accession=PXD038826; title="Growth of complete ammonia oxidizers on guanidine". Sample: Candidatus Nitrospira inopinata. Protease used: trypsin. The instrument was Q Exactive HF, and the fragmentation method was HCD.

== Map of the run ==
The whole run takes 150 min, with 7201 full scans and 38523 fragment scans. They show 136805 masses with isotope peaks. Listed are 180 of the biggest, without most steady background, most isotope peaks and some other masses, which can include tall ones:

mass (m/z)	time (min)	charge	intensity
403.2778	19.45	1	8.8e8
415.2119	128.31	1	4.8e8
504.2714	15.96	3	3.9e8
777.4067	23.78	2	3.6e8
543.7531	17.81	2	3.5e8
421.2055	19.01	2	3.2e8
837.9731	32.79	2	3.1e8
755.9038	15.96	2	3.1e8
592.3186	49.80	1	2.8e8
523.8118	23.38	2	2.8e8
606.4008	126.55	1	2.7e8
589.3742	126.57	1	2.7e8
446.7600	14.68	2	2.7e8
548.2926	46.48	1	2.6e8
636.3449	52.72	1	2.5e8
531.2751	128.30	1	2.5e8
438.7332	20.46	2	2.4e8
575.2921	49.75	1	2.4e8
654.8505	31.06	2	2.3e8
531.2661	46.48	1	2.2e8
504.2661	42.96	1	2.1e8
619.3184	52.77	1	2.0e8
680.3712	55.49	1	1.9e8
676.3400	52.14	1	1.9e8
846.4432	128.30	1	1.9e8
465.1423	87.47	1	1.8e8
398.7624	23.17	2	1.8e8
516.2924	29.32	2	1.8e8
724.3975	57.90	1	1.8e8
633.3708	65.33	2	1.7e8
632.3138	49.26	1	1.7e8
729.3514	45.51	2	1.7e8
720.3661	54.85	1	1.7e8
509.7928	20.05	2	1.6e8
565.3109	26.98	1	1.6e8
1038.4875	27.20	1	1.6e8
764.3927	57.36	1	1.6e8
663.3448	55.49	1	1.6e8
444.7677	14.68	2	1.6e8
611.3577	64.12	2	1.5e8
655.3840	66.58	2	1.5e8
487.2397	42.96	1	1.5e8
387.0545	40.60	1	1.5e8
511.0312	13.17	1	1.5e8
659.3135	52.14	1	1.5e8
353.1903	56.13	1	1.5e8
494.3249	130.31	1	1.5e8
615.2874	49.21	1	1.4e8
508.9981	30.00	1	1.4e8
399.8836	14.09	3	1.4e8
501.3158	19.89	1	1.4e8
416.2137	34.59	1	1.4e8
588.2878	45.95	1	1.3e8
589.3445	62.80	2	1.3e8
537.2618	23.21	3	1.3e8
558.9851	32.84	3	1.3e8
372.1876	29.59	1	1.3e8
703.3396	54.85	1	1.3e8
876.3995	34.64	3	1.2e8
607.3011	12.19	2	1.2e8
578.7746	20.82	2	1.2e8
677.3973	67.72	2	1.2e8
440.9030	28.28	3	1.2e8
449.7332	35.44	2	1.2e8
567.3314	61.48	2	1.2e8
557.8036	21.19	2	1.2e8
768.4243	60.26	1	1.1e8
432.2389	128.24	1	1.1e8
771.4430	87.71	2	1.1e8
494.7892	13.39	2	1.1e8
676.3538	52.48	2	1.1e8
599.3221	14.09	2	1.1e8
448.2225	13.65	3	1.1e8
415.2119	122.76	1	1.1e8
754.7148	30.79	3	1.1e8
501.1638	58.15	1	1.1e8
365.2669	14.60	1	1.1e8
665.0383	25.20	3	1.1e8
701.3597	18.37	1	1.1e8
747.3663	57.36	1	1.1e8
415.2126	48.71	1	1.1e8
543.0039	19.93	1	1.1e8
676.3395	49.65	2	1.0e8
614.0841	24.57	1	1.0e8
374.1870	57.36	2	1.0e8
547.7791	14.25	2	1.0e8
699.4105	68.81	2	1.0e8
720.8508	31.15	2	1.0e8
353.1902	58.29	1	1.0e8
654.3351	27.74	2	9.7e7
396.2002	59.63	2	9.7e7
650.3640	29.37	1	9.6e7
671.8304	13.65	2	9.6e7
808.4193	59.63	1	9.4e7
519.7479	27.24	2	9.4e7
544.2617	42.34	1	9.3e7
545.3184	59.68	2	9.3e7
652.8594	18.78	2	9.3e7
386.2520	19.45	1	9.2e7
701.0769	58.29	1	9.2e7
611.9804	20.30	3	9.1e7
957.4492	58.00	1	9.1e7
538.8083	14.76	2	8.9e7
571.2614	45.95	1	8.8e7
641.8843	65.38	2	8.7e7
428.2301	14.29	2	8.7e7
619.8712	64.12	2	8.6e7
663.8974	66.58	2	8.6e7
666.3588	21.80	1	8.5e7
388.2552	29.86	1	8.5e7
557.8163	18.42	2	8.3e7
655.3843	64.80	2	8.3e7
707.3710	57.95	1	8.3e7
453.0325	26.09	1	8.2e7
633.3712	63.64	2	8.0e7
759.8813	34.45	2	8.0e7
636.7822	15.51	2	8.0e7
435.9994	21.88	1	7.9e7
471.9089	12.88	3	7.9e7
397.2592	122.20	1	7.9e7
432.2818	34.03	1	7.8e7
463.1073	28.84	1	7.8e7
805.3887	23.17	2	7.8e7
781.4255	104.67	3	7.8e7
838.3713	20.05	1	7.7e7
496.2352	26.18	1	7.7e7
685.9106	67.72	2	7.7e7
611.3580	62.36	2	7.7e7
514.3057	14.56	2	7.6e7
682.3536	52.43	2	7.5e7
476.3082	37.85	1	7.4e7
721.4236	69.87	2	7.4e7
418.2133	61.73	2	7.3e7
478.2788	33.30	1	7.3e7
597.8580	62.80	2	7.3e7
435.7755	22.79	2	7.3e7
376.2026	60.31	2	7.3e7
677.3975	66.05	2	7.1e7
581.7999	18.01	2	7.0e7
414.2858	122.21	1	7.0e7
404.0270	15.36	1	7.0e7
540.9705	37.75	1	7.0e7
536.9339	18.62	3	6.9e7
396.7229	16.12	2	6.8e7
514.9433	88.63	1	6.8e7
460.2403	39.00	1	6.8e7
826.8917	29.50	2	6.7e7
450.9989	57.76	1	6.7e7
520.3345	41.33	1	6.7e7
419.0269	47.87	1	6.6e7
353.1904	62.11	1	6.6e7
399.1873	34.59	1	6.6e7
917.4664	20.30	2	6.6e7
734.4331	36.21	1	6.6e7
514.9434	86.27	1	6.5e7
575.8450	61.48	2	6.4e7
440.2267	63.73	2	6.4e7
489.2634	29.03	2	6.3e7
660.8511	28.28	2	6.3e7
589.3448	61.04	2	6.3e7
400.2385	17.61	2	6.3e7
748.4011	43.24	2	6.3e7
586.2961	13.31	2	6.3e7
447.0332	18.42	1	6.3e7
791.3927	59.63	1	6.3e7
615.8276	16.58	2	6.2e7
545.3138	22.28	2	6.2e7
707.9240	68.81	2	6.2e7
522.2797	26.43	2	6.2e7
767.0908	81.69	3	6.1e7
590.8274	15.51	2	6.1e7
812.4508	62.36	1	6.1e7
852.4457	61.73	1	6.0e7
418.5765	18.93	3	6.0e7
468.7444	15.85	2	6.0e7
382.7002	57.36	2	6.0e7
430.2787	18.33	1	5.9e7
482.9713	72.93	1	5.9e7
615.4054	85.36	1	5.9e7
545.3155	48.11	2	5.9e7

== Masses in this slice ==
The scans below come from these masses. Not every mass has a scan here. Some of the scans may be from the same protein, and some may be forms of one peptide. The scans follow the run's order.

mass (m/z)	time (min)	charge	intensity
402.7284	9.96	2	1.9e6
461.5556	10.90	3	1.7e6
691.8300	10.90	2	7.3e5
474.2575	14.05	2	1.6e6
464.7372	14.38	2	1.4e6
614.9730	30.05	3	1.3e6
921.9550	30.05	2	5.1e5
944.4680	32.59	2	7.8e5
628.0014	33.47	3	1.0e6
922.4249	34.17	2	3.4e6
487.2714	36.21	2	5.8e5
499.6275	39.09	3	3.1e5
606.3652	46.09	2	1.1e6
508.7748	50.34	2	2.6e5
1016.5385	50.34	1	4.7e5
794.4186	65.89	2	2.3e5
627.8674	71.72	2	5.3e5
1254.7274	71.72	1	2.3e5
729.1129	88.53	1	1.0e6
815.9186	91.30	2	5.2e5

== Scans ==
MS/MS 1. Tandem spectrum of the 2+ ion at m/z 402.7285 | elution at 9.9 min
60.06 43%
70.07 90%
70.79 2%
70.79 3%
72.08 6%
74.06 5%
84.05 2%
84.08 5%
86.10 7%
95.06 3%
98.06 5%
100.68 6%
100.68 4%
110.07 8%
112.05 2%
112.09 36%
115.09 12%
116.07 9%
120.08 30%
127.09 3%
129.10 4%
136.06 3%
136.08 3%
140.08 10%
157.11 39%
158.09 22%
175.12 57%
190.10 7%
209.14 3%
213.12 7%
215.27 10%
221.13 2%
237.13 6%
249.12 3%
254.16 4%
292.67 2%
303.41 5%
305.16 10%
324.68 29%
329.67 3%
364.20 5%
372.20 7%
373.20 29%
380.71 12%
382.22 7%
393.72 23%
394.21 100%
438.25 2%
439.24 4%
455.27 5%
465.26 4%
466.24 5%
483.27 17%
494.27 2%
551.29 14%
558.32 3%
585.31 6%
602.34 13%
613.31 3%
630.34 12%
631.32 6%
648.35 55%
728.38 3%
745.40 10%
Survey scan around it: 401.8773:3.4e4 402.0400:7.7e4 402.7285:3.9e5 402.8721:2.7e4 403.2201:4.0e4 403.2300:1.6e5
Fragment matches:
175.12: y(1) +R
494.27: y(4) +ATF
551.29: y(5) +G
648.35: y(6) +P
324.68: y(6)++
254.16: b(2) +RP
382.22: b(4) +GA
483.27: b(5) +T
630.34: b(6) +F
157.11: y(1)-H2O
158.09: y(1)-NH3
305.16: y(2)-NH3
631.32: y(6)-NH3
237.13: b(2)-NH3
465.26: b(5)-H2O
466.24: b(5)-NH3
613.31: b(6)-NH3
455.27: a(5)
602.34: a(6)
393.72: prec-H2O++
394.21: prec-NH3++
221.13: TF-CO internal
249.12: TF internal
70.07: immonium P
74.06: immonium T
112.09: immonium R-NH3
120.08: immonium F
Proposed peptide: RPGATFR
ID confidence: 99%
Also possible: n/a
Source protein: Ribokinase (NITINOP_1955, A0A0S4KT27, Candidatus Nitrospira)

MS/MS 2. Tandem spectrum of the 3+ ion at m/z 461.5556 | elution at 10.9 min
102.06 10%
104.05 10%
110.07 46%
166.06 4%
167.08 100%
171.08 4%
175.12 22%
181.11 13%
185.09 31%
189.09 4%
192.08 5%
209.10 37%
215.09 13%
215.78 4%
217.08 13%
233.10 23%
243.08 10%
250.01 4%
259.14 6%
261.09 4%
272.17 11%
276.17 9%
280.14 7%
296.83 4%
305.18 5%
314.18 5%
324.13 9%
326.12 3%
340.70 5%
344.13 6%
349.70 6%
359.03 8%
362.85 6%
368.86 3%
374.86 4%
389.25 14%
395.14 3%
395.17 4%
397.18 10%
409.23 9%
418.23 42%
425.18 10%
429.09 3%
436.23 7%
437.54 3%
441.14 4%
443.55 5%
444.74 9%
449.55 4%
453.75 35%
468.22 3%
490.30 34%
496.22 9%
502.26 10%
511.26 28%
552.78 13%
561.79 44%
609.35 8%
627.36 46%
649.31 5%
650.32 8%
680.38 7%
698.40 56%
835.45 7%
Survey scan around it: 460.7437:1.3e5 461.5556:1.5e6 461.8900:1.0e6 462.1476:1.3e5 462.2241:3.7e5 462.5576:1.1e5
Fragment matches:
175.12: y(1) +R
276.17: y(2) +T
389.25: y(3) +L
490.30: y(4) +T
627.36: y(5) +H
314.18: y(5)++
698.40: y(6) +A
349.70: y(6)++
835.45: y(7) +H
418.23: y(7)++
453.75: y(8)++ +A
511.26: y(9)++ +D
561.79: y(10)++ +T
374.86: y(10)+++
261.09: b(2) +EM
259.14: y(2)-NH3
609.35: y(5)-H2O
305.18: y(5)-H2O++
680.38: y(6)-H2O
340.70: y(6)-H2O++
409.23: y(7)-H2O++
444.74: y(8)-H2O++
502.26: y(9)-H2O++
552.78: y(10)-H2O++
243.08: b(2)-H2O
344.13: b(3)-H2O
102.06: a(1)
233.10: a(2)
181.11: AH-CO internal
189.09: TD-CO internal
209.10: AH internal
217.08: TD internal
280.14: AHA internal
324.13: DAH internal
395.17: DAHA internal
425.18: TDAH internal
104.05: immonium M
110.07: immonium H
Proposed peptide: EMTDAHAHTLTR
ID confidence: 99%
Also possible: n/a
Source protein: Uncharacterized protein (NITINOP_1407, A0A0S4KTB7, Candidatus Nitrospira)

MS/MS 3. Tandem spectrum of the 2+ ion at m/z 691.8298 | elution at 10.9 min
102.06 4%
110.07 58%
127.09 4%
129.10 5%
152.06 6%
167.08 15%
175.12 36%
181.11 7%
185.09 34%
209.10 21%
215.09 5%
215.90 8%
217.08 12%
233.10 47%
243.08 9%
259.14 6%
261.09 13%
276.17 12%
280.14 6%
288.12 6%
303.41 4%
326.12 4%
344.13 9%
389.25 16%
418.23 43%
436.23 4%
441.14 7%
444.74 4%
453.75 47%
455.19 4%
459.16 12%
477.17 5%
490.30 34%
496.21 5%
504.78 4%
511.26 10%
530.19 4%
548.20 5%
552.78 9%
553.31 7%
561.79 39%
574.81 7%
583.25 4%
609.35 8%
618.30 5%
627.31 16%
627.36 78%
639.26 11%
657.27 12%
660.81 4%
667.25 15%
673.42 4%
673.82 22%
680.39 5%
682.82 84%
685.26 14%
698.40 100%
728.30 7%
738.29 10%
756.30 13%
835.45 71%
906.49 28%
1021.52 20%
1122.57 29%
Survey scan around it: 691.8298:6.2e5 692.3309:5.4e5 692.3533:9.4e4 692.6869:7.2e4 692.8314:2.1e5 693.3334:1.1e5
The same neutral mass as scan 2, in a different charge state and at about the same time. Recurring here: that scan's y(4), y(5), y(6), y(7), y(7)++, y(8)++, y(9)++ and y(10)++.
Fragment matches:
175.12: y(1) +R
276.17: y(2) +T
389.25: y(3) +L
490.30: y(4) +T
627.36: y(5) +H
698.40: y(6) +A
835.45: y(7) +H
418.23: y(7)++
906.49: y(8) +A
453.75: y(8)++
1021.52: y(9) +D
511.26: y(9)++
1122.57: y(10) +T
561.79: y(10)++
627.31: y(11)++ +M
261.09: b(2) +EM
477.17: b(4) +TD
548.20: b(5) +A
685.26: b(6) +H
756.30: b(7) +A
259.14: y(2)-NH3
609.35: y(5)-H2O
680.39: y(6)-H2O
444.74: y(8)-H2O++
552.78: y(10)-H2O++
618.30: y(11)-H2O++
243.08: b(2)-H2O
344.13: b(3)-H2O
459.16: b(4)-H2O
530.19: b(5)-H2O
667.25: b(6)-H2O
738.29: b(7)-H2O
102.06: a(1)
233.10: a(2)
657.27: a(6)
728.30: a(7)
682.82: prec-H2O++
181.11: AH-CO internal
209.10: AH internal
217.08: TD internal
280.14: AHA internal
288.12: TDA internal
110.07: immonium H
Proposed peptide: EMTDAHAHTLTR
ID confidence: 99%
Also possible: n/a
Source protein: Uncharacterized protein (NITINOP_1407, A0A0S4KTB7, Candidatus Nitrospira)

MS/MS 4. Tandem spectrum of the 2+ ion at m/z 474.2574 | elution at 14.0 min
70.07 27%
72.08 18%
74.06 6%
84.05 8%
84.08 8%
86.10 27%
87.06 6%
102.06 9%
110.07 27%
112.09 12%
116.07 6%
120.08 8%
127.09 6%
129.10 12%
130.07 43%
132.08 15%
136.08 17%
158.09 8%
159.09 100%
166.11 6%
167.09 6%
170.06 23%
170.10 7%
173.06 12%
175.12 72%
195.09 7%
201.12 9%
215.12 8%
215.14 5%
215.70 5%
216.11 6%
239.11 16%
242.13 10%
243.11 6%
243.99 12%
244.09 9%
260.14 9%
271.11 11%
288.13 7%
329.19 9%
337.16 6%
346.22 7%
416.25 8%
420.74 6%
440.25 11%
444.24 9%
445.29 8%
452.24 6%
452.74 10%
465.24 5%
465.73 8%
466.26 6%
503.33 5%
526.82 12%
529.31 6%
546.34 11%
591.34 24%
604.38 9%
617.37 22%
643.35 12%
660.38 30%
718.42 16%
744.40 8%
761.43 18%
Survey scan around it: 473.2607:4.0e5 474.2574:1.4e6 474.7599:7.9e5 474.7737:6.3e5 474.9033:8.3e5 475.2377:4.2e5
Fragment matches:
175.12: y(1) +R
346.22: y(2) +K(carb)
445.29: y(3) +V
546.34: y(4) +T
660.38: y(5) +N
761.43: y(6) +T
288.13: b(2) +WT
158.09: y(1)-NH3
329.19: y(2)-NH3
529.31: y(4)-NH3
643.35: y(5)-NH3
744.40: y(6)-NH3
260.14: a(2)
72.08: immonium V
74.06: immonium T
87.06: immonium N
112.09: immonium R-NH3
159.09: immonium W
Proposed peptide: WTNTVK(carb)R
ID confidence: 90%
Also possible: n/a
Source protein: Uncharacterized protein (NITINOP_1407, A0A0S4KTB7, Candidatus Nitrospira)

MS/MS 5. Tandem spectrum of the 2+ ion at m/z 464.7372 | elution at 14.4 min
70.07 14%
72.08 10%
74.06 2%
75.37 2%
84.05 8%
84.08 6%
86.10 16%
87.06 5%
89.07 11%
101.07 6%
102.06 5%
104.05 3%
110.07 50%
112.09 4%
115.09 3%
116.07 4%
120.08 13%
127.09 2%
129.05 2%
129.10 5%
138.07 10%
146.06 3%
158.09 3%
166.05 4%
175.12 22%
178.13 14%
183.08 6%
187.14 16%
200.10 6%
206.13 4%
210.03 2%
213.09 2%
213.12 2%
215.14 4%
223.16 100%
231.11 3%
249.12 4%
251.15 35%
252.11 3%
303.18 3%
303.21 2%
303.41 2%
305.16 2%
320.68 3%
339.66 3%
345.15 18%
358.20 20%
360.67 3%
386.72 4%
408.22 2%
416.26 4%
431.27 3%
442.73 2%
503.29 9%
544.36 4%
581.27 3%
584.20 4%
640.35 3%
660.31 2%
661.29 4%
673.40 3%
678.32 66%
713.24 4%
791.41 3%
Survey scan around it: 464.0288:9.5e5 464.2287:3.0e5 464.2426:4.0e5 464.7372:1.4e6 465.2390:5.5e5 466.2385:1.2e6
Fragment matches:
175.12: y(1) +R
581.27: y(5)
678.32: y(6) +P
339.66: y(6)++
791.41: y(7) +I
251.15: b(2) +HI
158.09: y(1)-NH3
305.16: y(2)-NH3
660.31: y(6)-H2O
661.29: y(6)-NH3
223.16: a(2)
213.09: PD internal
70.07: immonium P
86.10: immonium L/I
110.07: immonium H
112.09: immonium R-NH3
120.08: immonium F
Proposed peptide: HIPDGSFR
ID confidence: 65%
Also possible: other, probability 35%
Source protein: Uncharacterized protein (NITINOP_1407, A0A0S4KTB7, Candidatus Nitrospira), if the peptide is right

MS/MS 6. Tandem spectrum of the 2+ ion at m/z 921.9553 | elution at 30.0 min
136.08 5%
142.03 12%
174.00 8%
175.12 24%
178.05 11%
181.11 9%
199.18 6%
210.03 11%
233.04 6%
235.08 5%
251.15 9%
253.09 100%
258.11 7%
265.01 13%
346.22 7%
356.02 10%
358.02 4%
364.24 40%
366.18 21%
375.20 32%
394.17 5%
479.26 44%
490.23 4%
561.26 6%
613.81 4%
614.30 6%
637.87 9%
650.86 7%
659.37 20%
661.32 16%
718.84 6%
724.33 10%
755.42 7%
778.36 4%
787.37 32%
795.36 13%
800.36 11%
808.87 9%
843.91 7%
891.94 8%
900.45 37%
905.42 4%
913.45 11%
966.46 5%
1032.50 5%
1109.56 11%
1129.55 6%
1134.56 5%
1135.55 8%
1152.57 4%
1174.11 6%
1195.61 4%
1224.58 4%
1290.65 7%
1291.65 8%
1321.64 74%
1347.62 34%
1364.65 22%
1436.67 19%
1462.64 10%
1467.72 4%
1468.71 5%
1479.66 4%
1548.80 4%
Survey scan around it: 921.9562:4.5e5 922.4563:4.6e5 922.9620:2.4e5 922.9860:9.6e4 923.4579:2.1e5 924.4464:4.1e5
Fragment matches:
175.12: y(1) +R
375.20: y(3) +AE
490.23: y(4) +D
561.26: y(5) +A
724.33: y(6) +Y
795.36: y(7) +A
966.46: y(8) +K(carb)
1152.57: y(10) +SV
1364.65: y(12) +PD
1479.66: y(13) +D
808.87: y(14)++ +H
364.24: b(3) +ILH
479.26: b(4) +D
1468.71: b(13)
1134.56: y(10)-H2O
1135.55: y(10)-NH3
1347.62: y(12)-NH3
1462.64: y(13)-NH3
800.36: y(14)-NH3++
346.22: b(3)-H2O
199.18: a(2)
913.45: prec-NH3++
258.11: ADA internal
366.18: LHD internal
136.08: immonium Y
Proposed peptide: ILHDPDSVK(carb)AYADAER
ID confidence: 90%
Also possible: n/a
Source protein: Uncharacterized protein (NITINOP_1407, A0A0S4KTB7, Candidatus Nitrospira)

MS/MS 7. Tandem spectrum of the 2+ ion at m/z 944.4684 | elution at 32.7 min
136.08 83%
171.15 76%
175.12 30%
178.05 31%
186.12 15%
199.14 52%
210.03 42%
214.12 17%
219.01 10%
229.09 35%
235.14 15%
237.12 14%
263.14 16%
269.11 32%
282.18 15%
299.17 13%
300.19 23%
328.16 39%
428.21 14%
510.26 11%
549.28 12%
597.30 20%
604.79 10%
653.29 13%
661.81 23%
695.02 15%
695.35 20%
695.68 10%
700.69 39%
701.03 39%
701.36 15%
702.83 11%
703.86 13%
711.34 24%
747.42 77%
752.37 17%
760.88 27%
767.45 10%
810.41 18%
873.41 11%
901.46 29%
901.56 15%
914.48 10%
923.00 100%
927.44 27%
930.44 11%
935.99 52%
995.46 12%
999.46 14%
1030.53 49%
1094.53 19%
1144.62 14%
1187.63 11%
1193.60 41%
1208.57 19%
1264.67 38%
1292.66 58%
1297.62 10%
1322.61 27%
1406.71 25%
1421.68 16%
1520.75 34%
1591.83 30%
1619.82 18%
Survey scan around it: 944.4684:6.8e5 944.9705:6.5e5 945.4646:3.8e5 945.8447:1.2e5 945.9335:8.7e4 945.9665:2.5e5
Fragment matches:
269.11: y(2) +YS
1297.62: y(11)
199.14: b(2) +VV
300.19: b(3) +T
747.42: b(6) +YQR
1030.53: b(9) +PGE
1193.60: b(10) +Y
597.30: b(10)++
1292.66: b(11) +V
1406.71: b(12) +N
703.86: b(12)++
1520.75: b(13) +N
760.88: b(13)++
1619.82: b(14) +V
810.41: b(14)++
282.18: b(3)-H2O
695.35: b(12)-NH3++
752.37: b(13)-NH3++
171.15: a(2)
1264.67: a(11)
1591.83: a(14)
186.12: VN-CO internal
214.12: VN internal
229.09: NN internal
235.14: YV-CO internal
263.14: YV internal
328.16: VNN internal
549.28: TYQR internal
136.08: immonium Y
Proposed peptide: VVTYQRPGEYVNNVYS
ID confidence: 99%
Also possible: n/a
Source protein: Putative Signal peptide peptidase SppA (NITINOP_2880, A0A0S4KTS5, Candidatus Nitrospira)

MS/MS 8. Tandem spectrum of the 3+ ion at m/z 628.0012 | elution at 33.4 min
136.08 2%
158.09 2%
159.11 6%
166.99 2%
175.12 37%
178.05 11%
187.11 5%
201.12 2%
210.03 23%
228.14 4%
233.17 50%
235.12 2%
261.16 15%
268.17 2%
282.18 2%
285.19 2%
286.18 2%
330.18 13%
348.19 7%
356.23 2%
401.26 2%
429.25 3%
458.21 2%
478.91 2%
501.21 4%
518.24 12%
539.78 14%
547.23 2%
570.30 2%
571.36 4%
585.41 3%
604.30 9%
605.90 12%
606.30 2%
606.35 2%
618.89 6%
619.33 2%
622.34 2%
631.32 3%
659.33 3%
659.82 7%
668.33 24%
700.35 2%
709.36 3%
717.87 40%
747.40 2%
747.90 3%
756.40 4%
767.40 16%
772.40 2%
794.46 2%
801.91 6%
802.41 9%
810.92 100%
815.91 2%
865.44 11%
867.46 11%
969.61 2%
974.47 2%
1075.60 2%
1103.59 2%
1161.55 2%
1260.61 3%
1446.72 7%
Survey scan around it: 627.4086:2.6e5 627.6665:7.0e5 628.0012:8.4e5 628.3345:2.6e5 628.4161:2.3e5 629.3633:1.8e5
Fragment matches:
175.12: y(1) +R
518.24: y(4) +PMD
631.32: y(5) +L
865.44: y(7) +PH
539.78: y(9)++ +GR
604.30: y(10)++ +E
668.33: y(11)++ +Q
717.87: y(12)++ +V
767.40: y(13)++ +V
810.92: y(14)++ +S
867.46: y(15)++ +L
261.16: b(2) +FL
348.19: b(3) +S
158.09: y(1)-NH3
501.21: y(4)-NH3
659.33: y(11)-H2O++
659.82: y(11)-NH3++
709.36: y(12)-NH3++
801.91: y(14)-H2O++
802.41: y(14)-NH3++
330.18: b(3)-H2O
429.25: b(4)-H2O
233.17: a(2)
159.11: SV-CO internal
187.11: SV internal
201.12: LS internal
228.14: VQ internal
235.12: PH internal
268.17: SVV-H2O internal
286.18: SVV internal
Proposed peptide: FLSVVQEGRPHLPMDR with an M+1 precursor
ID confidence: 99%
Also possible: n/a
Source protein: Putative Signal peptide peptidase SppA (NITINOP_2880, A0A0S4KTS5, Candidatus Nitrospira)

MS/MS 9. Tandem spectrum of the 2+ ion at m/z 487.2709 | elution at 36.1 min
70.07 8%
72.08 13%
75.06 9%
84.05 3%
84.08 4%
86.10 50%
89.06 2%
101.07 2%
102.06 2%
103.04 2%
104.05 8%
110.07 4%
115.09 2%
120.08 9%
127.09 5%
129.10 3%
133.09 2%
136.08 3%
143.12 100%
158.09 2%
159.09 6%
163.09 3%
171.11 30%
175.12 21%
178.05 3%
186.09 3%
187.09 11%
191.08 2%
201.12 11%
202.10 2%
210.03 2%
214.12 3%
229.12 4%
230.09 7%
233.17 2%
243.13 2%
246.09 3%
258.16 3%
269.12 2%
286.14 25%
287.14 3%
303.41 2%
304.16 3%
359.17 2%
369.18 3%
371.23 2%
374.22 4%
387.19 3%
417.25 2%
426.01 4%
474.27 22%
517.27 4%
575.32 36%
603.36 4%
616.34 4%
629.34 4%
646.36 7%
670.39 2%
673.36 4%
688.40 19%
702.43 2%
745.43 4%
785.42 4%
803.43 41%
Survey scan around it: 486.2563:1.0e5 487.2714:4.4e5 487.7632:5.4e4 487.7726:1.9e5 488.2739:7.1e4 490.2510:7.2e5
Fragment matches:
175.12: y(1) +R
304.16: y(2) +E
417.25: y(3) +L
474.27: y(4) +G
575.32: y(5) +T
688.40: y(6) +L
803.43: y(7) +D
171.11: b(2) +GI
286.14: b(3) +D
158.09: y(1)-NH3
287.14: y(2)-NH3
785.42: y(7)-H2O
143.12: a(2)
201.12: ID-CO internal
229.12: ID internal
243.13: LE internal
387.19: DLTG internal
84.05: immonium E-H2O
86.10: immonium L/I
102.06: immonium E
Proposed peptide: GIDLTGLER
ID confidence: 99%
Also possible: n/a
Source protein: Ribokinase (NITINOP_1955, A0A0S4KT27, Candidatus Nitrospira)

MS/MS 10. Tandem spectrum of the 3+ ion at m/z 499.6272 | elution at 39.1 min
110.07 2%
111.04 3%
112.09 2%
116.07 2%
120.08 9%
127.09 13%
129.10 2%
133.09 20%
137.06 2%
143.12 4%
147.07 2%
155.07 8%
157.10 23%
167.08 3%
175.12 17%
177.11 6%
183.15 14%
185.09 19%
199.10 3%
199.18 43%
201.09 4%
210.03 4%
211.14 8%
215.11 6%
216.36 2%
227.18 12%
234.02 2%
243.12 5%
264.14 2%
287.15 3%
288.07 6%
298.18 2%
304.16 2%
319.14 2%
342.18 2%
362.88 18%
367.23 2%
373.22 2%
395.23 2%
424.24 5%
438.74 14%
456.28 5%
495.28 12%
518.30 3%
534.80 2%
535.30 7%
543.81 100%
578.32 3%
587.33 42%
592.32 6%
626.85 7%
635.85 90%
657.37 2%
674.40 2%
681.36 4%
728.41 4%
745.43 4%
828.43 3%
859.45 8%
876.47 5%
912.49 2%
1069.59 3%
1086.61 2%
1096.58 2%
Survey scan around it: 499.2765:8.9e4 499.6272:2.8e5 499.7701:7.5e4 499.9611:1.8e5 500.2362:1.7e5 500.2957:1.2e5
Fragment matches:
175.12: y(1) +R
304.16: y(2) +E
674.40: y(5) +TLR
745.43: y(6) +A
373.22: y(6)++
876.47: y(7) +M
438.74: y(7)++
495.28: y(8)++ +I
1086.61: y(9) +P
543.81: y(9)++
587.33: y(10)++ +S
635.85: y(11)++ +P
424.24: y(11)+++
227.18: b(2) +LL
657.37: y(5)-NH3
728.41: y(6)-NH3
859.45: y(7)-NH3
1069.59: y(9)-NH3
534.80: y(9)-H2O++
535.30: y(9)-NH3++
578.32: y(10)-H2O++
626.85: y(11)-H2O++
199.18: a(2)
157.10: PS-CO internal
167.08: PS-H2O internal
183.15: LP-CO internal
185.09: PS internal
211.14: LP internal
298.18: LPS internal
342.18: PIM internal
395.23: LPSP internal
112.09: immonium R-NH3
Proposed peptide: LLPSPIMATLRER
ID confidence: 99%
Also possible: n/a
Source protein: 2-oxo-carboxylic acid reductase (Glyoxalate reductase) (2-ketoaldonate reductase) (tiaE, A0A0S4KWE3, Candidatus Nitrospira)

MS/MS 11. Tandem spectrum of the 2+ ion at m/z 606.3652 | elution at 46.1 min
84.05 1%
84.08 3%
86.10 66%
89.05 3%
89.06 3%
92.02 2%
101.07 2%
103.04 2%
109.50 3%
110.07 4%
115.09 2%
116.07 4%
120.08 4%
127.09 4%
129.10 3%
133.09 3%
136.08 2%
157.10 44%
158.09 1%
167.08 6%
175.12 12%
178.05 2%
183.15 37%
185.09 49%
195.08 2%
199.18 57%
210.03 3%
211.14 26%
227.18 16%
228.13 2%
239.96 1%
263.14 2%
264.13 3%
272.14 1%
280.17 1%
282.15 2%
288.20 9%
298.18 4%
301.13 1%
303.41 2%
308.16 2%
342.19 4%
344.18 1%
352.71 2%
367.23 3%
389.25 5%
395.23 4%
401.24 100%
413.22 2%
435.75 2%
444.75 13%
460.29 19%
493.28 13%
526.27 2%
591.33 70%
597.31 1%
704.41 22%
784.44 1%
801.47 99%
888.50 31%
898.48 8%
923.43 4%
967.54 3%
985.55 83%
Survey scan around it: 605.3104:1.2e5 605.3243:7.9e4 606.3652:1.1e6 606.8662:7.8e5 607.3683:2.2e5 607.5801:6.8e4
Compared with scan 10, the neutral mass is about 285.14 Da lighter. Shared peaks include that scan's b(2) and y(1). Shifted by that mass, divided by the ion's charge: scan 10's y(5) to 389.25 (y(3) here), y(6) to 460.29 (y(4) here), y(7) to 591.33 (y(5) here), y(8)++ to 352.71 (y(6)++ here), y(9) to 801.47 (y(7) here).
Fragment matches:
175.12: y(1) +R
288.20: y(2) +L
389.25: y(3) +T
460.29: y(4) +A
591.33: y(5) +M
704.41: y(6) +I
352.71: y(6)++
801.47: y(7) +P
401.24: y(7)++
888.50: y(8) +S
444.75: y(8)++
985.55: y(9) +P
493.28: y(9)++
227.18: b(2) +LL
158.09: y(1)-NH3
784.44: y(7)-NH3
435.75: y(8)-H2O++
967.54: y(9)-H2O
199.18: a(2)
157.10: PS-CO internal
167.08: PS-H2O internal
183.15: LP-CO internal
185.09: PS internal
211.14: LP internal
264.13: PSP-H2O internal
280.17: LPS-H2O internal
282.15: PSP internal
298.18: LPS internal
342.19: PIM internal
395.23: LPSP internal
413.22: PIMA internal
526.27: PSPIM internal
597.31: PSPIMA internal
86.10: immonium L/I
Proposed peptide: LLPSPIMATLR
ID confidence: 99%
Also possible: n/a
Source protein: 2-oxo-carboxylic acid reductase (Glyoxalate reductase) (2-ketoaldonate reductase) (tiaE, A0A0S4KWE3, Candidatus Nitrospira)

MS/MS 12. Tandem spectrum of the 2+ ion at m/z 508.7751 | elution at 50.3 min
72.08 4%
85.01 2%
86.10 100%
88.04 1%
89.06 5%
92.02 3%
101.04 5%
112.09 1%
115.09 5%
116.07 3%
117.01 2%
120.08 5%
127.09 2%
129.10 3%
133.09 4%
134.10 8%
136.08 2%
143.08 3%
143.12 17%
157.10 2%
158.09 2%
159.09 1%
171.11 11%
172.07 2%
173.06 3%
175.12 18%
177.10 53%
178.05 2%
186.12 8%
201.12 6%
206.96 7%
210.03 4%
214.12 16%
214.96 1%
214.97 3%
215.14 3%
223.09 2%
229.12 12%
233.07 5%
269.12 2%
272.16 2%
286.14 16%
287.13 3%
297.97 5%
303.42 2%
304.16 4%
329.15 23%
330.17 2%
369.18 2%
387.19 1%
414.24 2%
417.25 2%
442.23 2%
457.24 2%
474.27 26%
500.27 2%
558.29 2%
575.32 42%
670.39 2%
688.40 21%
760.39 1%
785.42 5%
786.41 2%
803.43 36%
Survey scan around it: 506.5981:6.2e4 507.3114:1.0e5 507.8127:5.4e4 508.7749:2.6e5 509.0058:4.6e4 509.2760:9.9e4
Relative to scan 9, this peptide measures about 43.01 Da heavier. Shared peaks include scan 9's y(1), y(2), y(3), y(4), y(5), y(6) and y(7). Shifted by that mass: that scan's b(2) to 214.12, b(3) to 329.15.
Fragment matches:
175.12: y(1) +R
304.16: y(2) +E
417.25: y(3) +L
474.27: y(4) +G
575.32: y(5) +T
688.40: y(6) +L
803.43: y(7) +D
101.04: b(1) +(carb)-G
214.12: b(2) +I
329.15: b(3) +D
442.23: b(4) +L
158.09: y(1)-NH3
287.13: y(2)-NH3
457.24: y(4)-NH3
558.29: y(5)-NH3
670.39: y(6)-H2O
785.42: y(7)-H2O
786.41: y(7)-NH3
186.12: a(2)
414.24: a(4)
143.12: GL-CO internal
171.11: GL internal
201.12: ID-CO internal
215.14: LT internal
229.12: ID internal
272.16: LTG internal
330.17: DLT internal
387.19: DLTG internal
86.10: immonium L/I
88.04: immonium D
112.09: immonium R-NH3
Proposed peptide: (carb)-GIDLTGLER
ID confidence: 85%
Also possible: other, probability 15%
Source protein: Ribokinase (NITINOP_1955, A0A0S4KT27, Candidatus Nitrospira)

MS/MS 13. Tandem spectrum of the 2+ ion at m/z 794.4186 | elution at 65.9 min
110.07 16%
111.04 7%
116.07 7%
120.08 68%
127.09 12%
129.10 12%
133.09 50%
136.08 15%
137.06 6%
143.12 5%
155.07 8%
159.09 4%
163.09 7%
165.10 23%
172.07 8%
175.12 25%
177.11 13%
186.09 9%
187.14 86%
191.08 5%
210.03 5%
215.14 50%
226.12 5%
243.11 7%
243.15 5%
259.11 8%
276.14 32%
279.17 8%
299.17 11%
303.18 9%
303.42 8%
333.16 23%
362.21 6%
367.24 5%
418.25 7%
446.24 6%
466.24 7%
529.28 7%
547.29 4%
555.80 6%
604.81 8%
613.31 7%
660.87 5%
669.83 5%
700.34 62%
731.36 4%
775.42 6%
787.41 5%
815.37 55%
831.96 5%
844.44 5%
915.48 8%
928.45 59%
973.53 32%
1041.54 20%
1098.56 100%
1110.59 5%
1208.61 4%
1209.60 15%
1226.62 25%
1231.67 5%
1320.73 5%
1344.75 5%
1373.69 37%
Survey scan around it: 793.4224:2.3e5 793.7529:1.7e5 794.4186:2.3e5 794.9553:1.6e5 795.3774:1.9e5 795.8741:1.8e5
Fragment matches:
175.12: y(1) +R
303.18: y(2) +Q
466.24: y(3) +Y
613.31: y(4) +F
700.34: y(5) +S
815.37: y(6) +D
928.45: y(7) +I
1041.54: y(8) +L
1098.56: y(9) +G
1226.62: y(10) +Q
1373.69: y(11) +F
215.14: b(2) +TI
362.21: b(3) +F
547.29: b(5) +QG
1208.61: y(10)-H2O
1209.60: y(10)-NH3
604.81: y(10)-H2O++
529.28: b(5)-H2O
187.14: a(2)
186.09: QG internal
276.14: FQ internal
299.17: QGL internal
333.16: FQG internal
446.24: IFQG internal
120.08: immonium F
136.08: immonium Y
Proposed peptide: TIFQGLIDSFYQR
ID confidence: 99%
Also possible: n/a
Source protein: Putative Signal peptide peptidase SppA (NITINOP_2880, A0A0S4KTS5, Candidatus Nitrospira)

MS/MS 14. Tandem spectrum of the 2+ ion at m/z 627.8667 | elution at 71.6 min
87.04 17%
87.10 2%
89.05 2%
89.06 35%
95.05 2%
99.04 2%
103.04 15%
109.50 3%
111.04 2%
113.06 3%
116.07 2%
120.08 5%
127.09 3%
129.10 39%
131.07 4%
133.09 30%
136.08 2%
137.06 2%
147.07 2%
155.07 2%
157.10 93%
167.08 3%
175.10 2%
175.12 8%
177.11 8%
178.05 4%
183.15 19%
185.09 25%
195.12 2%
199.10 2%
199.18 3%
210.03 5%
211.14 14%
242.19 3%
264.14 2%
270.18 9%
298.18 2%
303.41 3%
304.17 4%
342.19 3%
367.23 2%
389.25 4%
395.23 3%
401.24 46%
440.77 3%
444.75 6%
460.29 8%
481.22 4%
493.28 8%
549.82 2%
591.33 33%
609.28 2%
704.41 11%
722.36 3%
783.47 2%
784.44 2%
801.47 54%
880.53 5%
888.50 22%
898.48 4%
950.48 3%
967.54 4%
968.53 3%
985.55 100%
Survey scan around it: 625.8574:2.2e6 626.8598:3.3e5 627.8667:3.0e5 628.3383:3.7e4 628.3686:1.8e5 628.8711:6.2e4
Compared with scan 11, this peptide measures about 43.00 Da heavier. Shared peaks include that scan's y(5), y(6), y(7), y(7)++, y(8), y(8)++, y(9) and y(9)++. Shifted by that mass: that scan's b(2) to 270.18.
Fragment matches:
175.12: y(1) +R
389.25: y(3) +TL
460.29: y(4) +A
591.33: y(5) +M
704.41: y(6) +I
801.47: y(7) +P
401.24: y(7)++
888.50: y(8) +S
444.75: y(8)++
985.55: y(9) +P
493.28: y(9)++
549.82: y(10)++ +L
157.10: b(1) +(carb)-L
270.18: b(2) +L
367.23: b(3) +P
784.44: y(7)-NH3
968.53: y(9)-NH3
129.10: a(1)
242.19: a(2)
167.08: PS-H2O internal
183.15: LP-CO internal
185.09: PS internal
211.14: LP internal
298.18: LPS internal
342.19: PIM internal
395.23: LPSP internal
Proposed peptide: (carb)-LLPSPIMATLR
ID confidence: 90%
Also possible: n/a
Source protein: 2-oxo-carboxylic acid reductase (Glyoxalate reductase) (2-ketoaldonate reductase) (tiaE, A0A0S4KWE3, Candidatus Nitrospira)

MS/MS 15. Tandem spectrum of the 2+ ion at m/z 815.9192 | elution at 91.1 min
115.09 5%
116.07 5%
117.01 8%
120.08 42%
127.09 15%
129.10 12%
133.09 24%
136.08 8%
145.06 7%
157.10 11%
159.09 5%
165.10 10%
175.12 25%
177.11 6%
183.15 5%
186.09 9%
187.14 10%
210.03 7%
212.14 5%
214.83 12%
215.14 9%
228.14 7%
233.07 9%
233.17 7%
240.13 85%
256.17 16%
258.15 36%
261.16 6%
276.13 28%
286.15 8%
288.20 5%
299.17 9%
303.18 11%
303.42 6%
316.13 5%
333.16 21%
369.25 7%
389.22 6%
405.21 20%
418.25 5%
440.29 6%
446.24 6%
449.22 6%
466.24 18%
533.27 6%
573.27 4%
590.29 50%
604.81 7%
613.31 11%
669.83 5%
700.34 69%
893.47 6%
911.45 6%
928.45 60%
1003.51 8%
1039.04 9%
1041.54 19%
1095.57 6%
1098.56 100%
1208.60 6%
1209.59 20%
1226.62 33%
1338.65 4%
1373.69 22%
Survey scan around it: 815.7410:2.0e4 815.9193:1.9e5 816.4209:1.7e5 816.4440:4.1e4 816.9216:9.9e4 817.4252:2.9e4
Relative to scan 13, this peptide measures about 43.00 Da heavier. Shared peaks include that scan's y(3), y(4), y(5), y(7), y(8), y(9), y(10) and y(11). Moved by the same mass: scan 13's b(2) to 258.15, b(3) to 405.21, b(5) to 590.29.
Fragment matches:
175.12: y(1) +R
303.18: y(2) +Q
466.24: y(3) +Y
613.31: y(4) +F
700.34: y(5) +S
928.45: y(7) +ID
1041.54: y(8) +L
1098.56: y(9) +G
1226.62: y(10) +Q
1373.69: y(11) +F
145.06: b(1) +(carb)-T
258.15: b(2) +I
405.21: b(3) +F
533.27: b(4) +Q
590.29: b(5) +G
286.15: y(2)-NH3
449.22: y(3)-NH3
1208.60: y(10)-H2O
1209.59: y(10)-NH3
604.81: y(10)-H2O++
240.13: b(2)-H2O
573.27: b(5)-NH3
186.09: QG internal
233.17: IF-CO internal
261.16: IF internal
276.13: FQ internal
299.17: QGL internal
333.16: FQG internal
389.22: IFQ internal
446.24: IFQG internal
120.08: immonium F
136.08: immonium Y
Proposed peptide: (carb)-TIFQGLIDSFYQR
ID confidence: 90%
Also possible: n/a
Source protein: Putative Signal peptide peptidase SppA (NITINOP_2880, A0A0S4KTS5, Candidatus Nitrospira)

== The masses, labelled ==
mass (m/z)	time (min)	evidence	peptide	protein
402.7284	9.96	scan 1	RPGATFR	Ribokinase (A0A0S4KT27)
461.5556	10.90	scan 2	EMTDAHAHTLTR	Uncharacterized protein (A0A0S4KTB7)
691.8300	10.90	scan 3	EMTDAHAHTLTR	Uncharacterized protein (A0A0S4KTB7)
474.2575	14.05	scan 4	WTNTVK(carb)R	Uncharacterized protein (A0A0S4KTB7)
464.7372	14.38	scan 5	HIPDGSFR (uncertain)	Uncharacterized protein (A0A0S4KTB7), if the peptide is right
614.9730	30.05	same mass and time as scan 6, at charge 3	ILHDPDSVK(carb)AYADAER	Uncharacterized protein (A0A0S4KTB7)
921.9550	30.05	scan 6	ILHDPDSVK(carb)AYADAER	Uncharacterized protein (A0A0S4KTB7)
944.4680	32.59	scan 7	VVTYQRPGEYVNNVYS	Putative Signal peptide peptidase SppA (A0A0S4KTS5)
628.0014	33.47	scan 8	FLSVVQEGRPHLPMDR with an M+1 precursor	Putative Signal peptide peptidase SppA (A0A0S4KTS5)
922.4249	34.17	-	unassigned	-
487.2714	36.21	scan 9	GIDLTGLER	Ribokinase (A0A0S4KT27)
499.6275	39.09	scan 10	LLPSPIMATLRER	tiaE
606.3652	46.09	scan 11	LLPSPIMATLR	tiaE
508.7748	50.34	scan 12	(carb)-GIDLTGLER	Ribokinase (A0A0S4KT27)
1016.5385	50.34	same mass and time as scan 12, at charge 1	(carb)-GIDLTGLER	Ribokinase (A0A0S4KT27)
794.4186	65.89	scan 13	TIFQGLIDSFYQR	Putative Signal peptide peptidase SppA (A0A0S4KTS5)
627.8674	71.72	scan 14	(carb)-LLPSPIMATLR	tiaE
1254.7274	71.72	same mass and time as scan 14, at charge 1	(carb)-LLPSPIMATLR	tiaE
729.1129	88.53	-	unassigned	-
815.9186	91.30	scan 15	(carb)-TIFQGLIDSFYQR	Putative Signal peptide peptidase SppA (A0A0S4KTS5)

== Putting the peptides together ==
- Scans 1, 9 and 12: 2 peptides of Ribokinase (NITINOP_1955, A0A0S4KT27, Candidatus Nitrospira). These scans cover residues 65-80 of its 304 residues.
- Scans 2, 3, 4 and 6: 3 peptides of Uncharacterized protein (NITINOP_1407, A0A0S4KTB7, Candidatus Nitrospira). These scans cover residues 100-111, 209-215 and 465-480 of its 570 residues. Scan 5 may belong here too.
- Scans 7, 8, 13 and 15: 3 peptides of Putative Signal peptide peptidase SppA (NITINOP_2880, A0A0S4KTS5, Candidatus Nitrospira). These scans cover residues 200-228 and 273-288 of its 321 residues.
- Scans 10, 11 and 14: 2 peptides of 2-oxo-carboxylic acid reductase (Glyoxalate reductase) (2-ketoaldonate reductase) (tiaE, A0A0S4KWE3, Candidatus Nitrospira). These scans cover residues 11-23 of its 319 residues.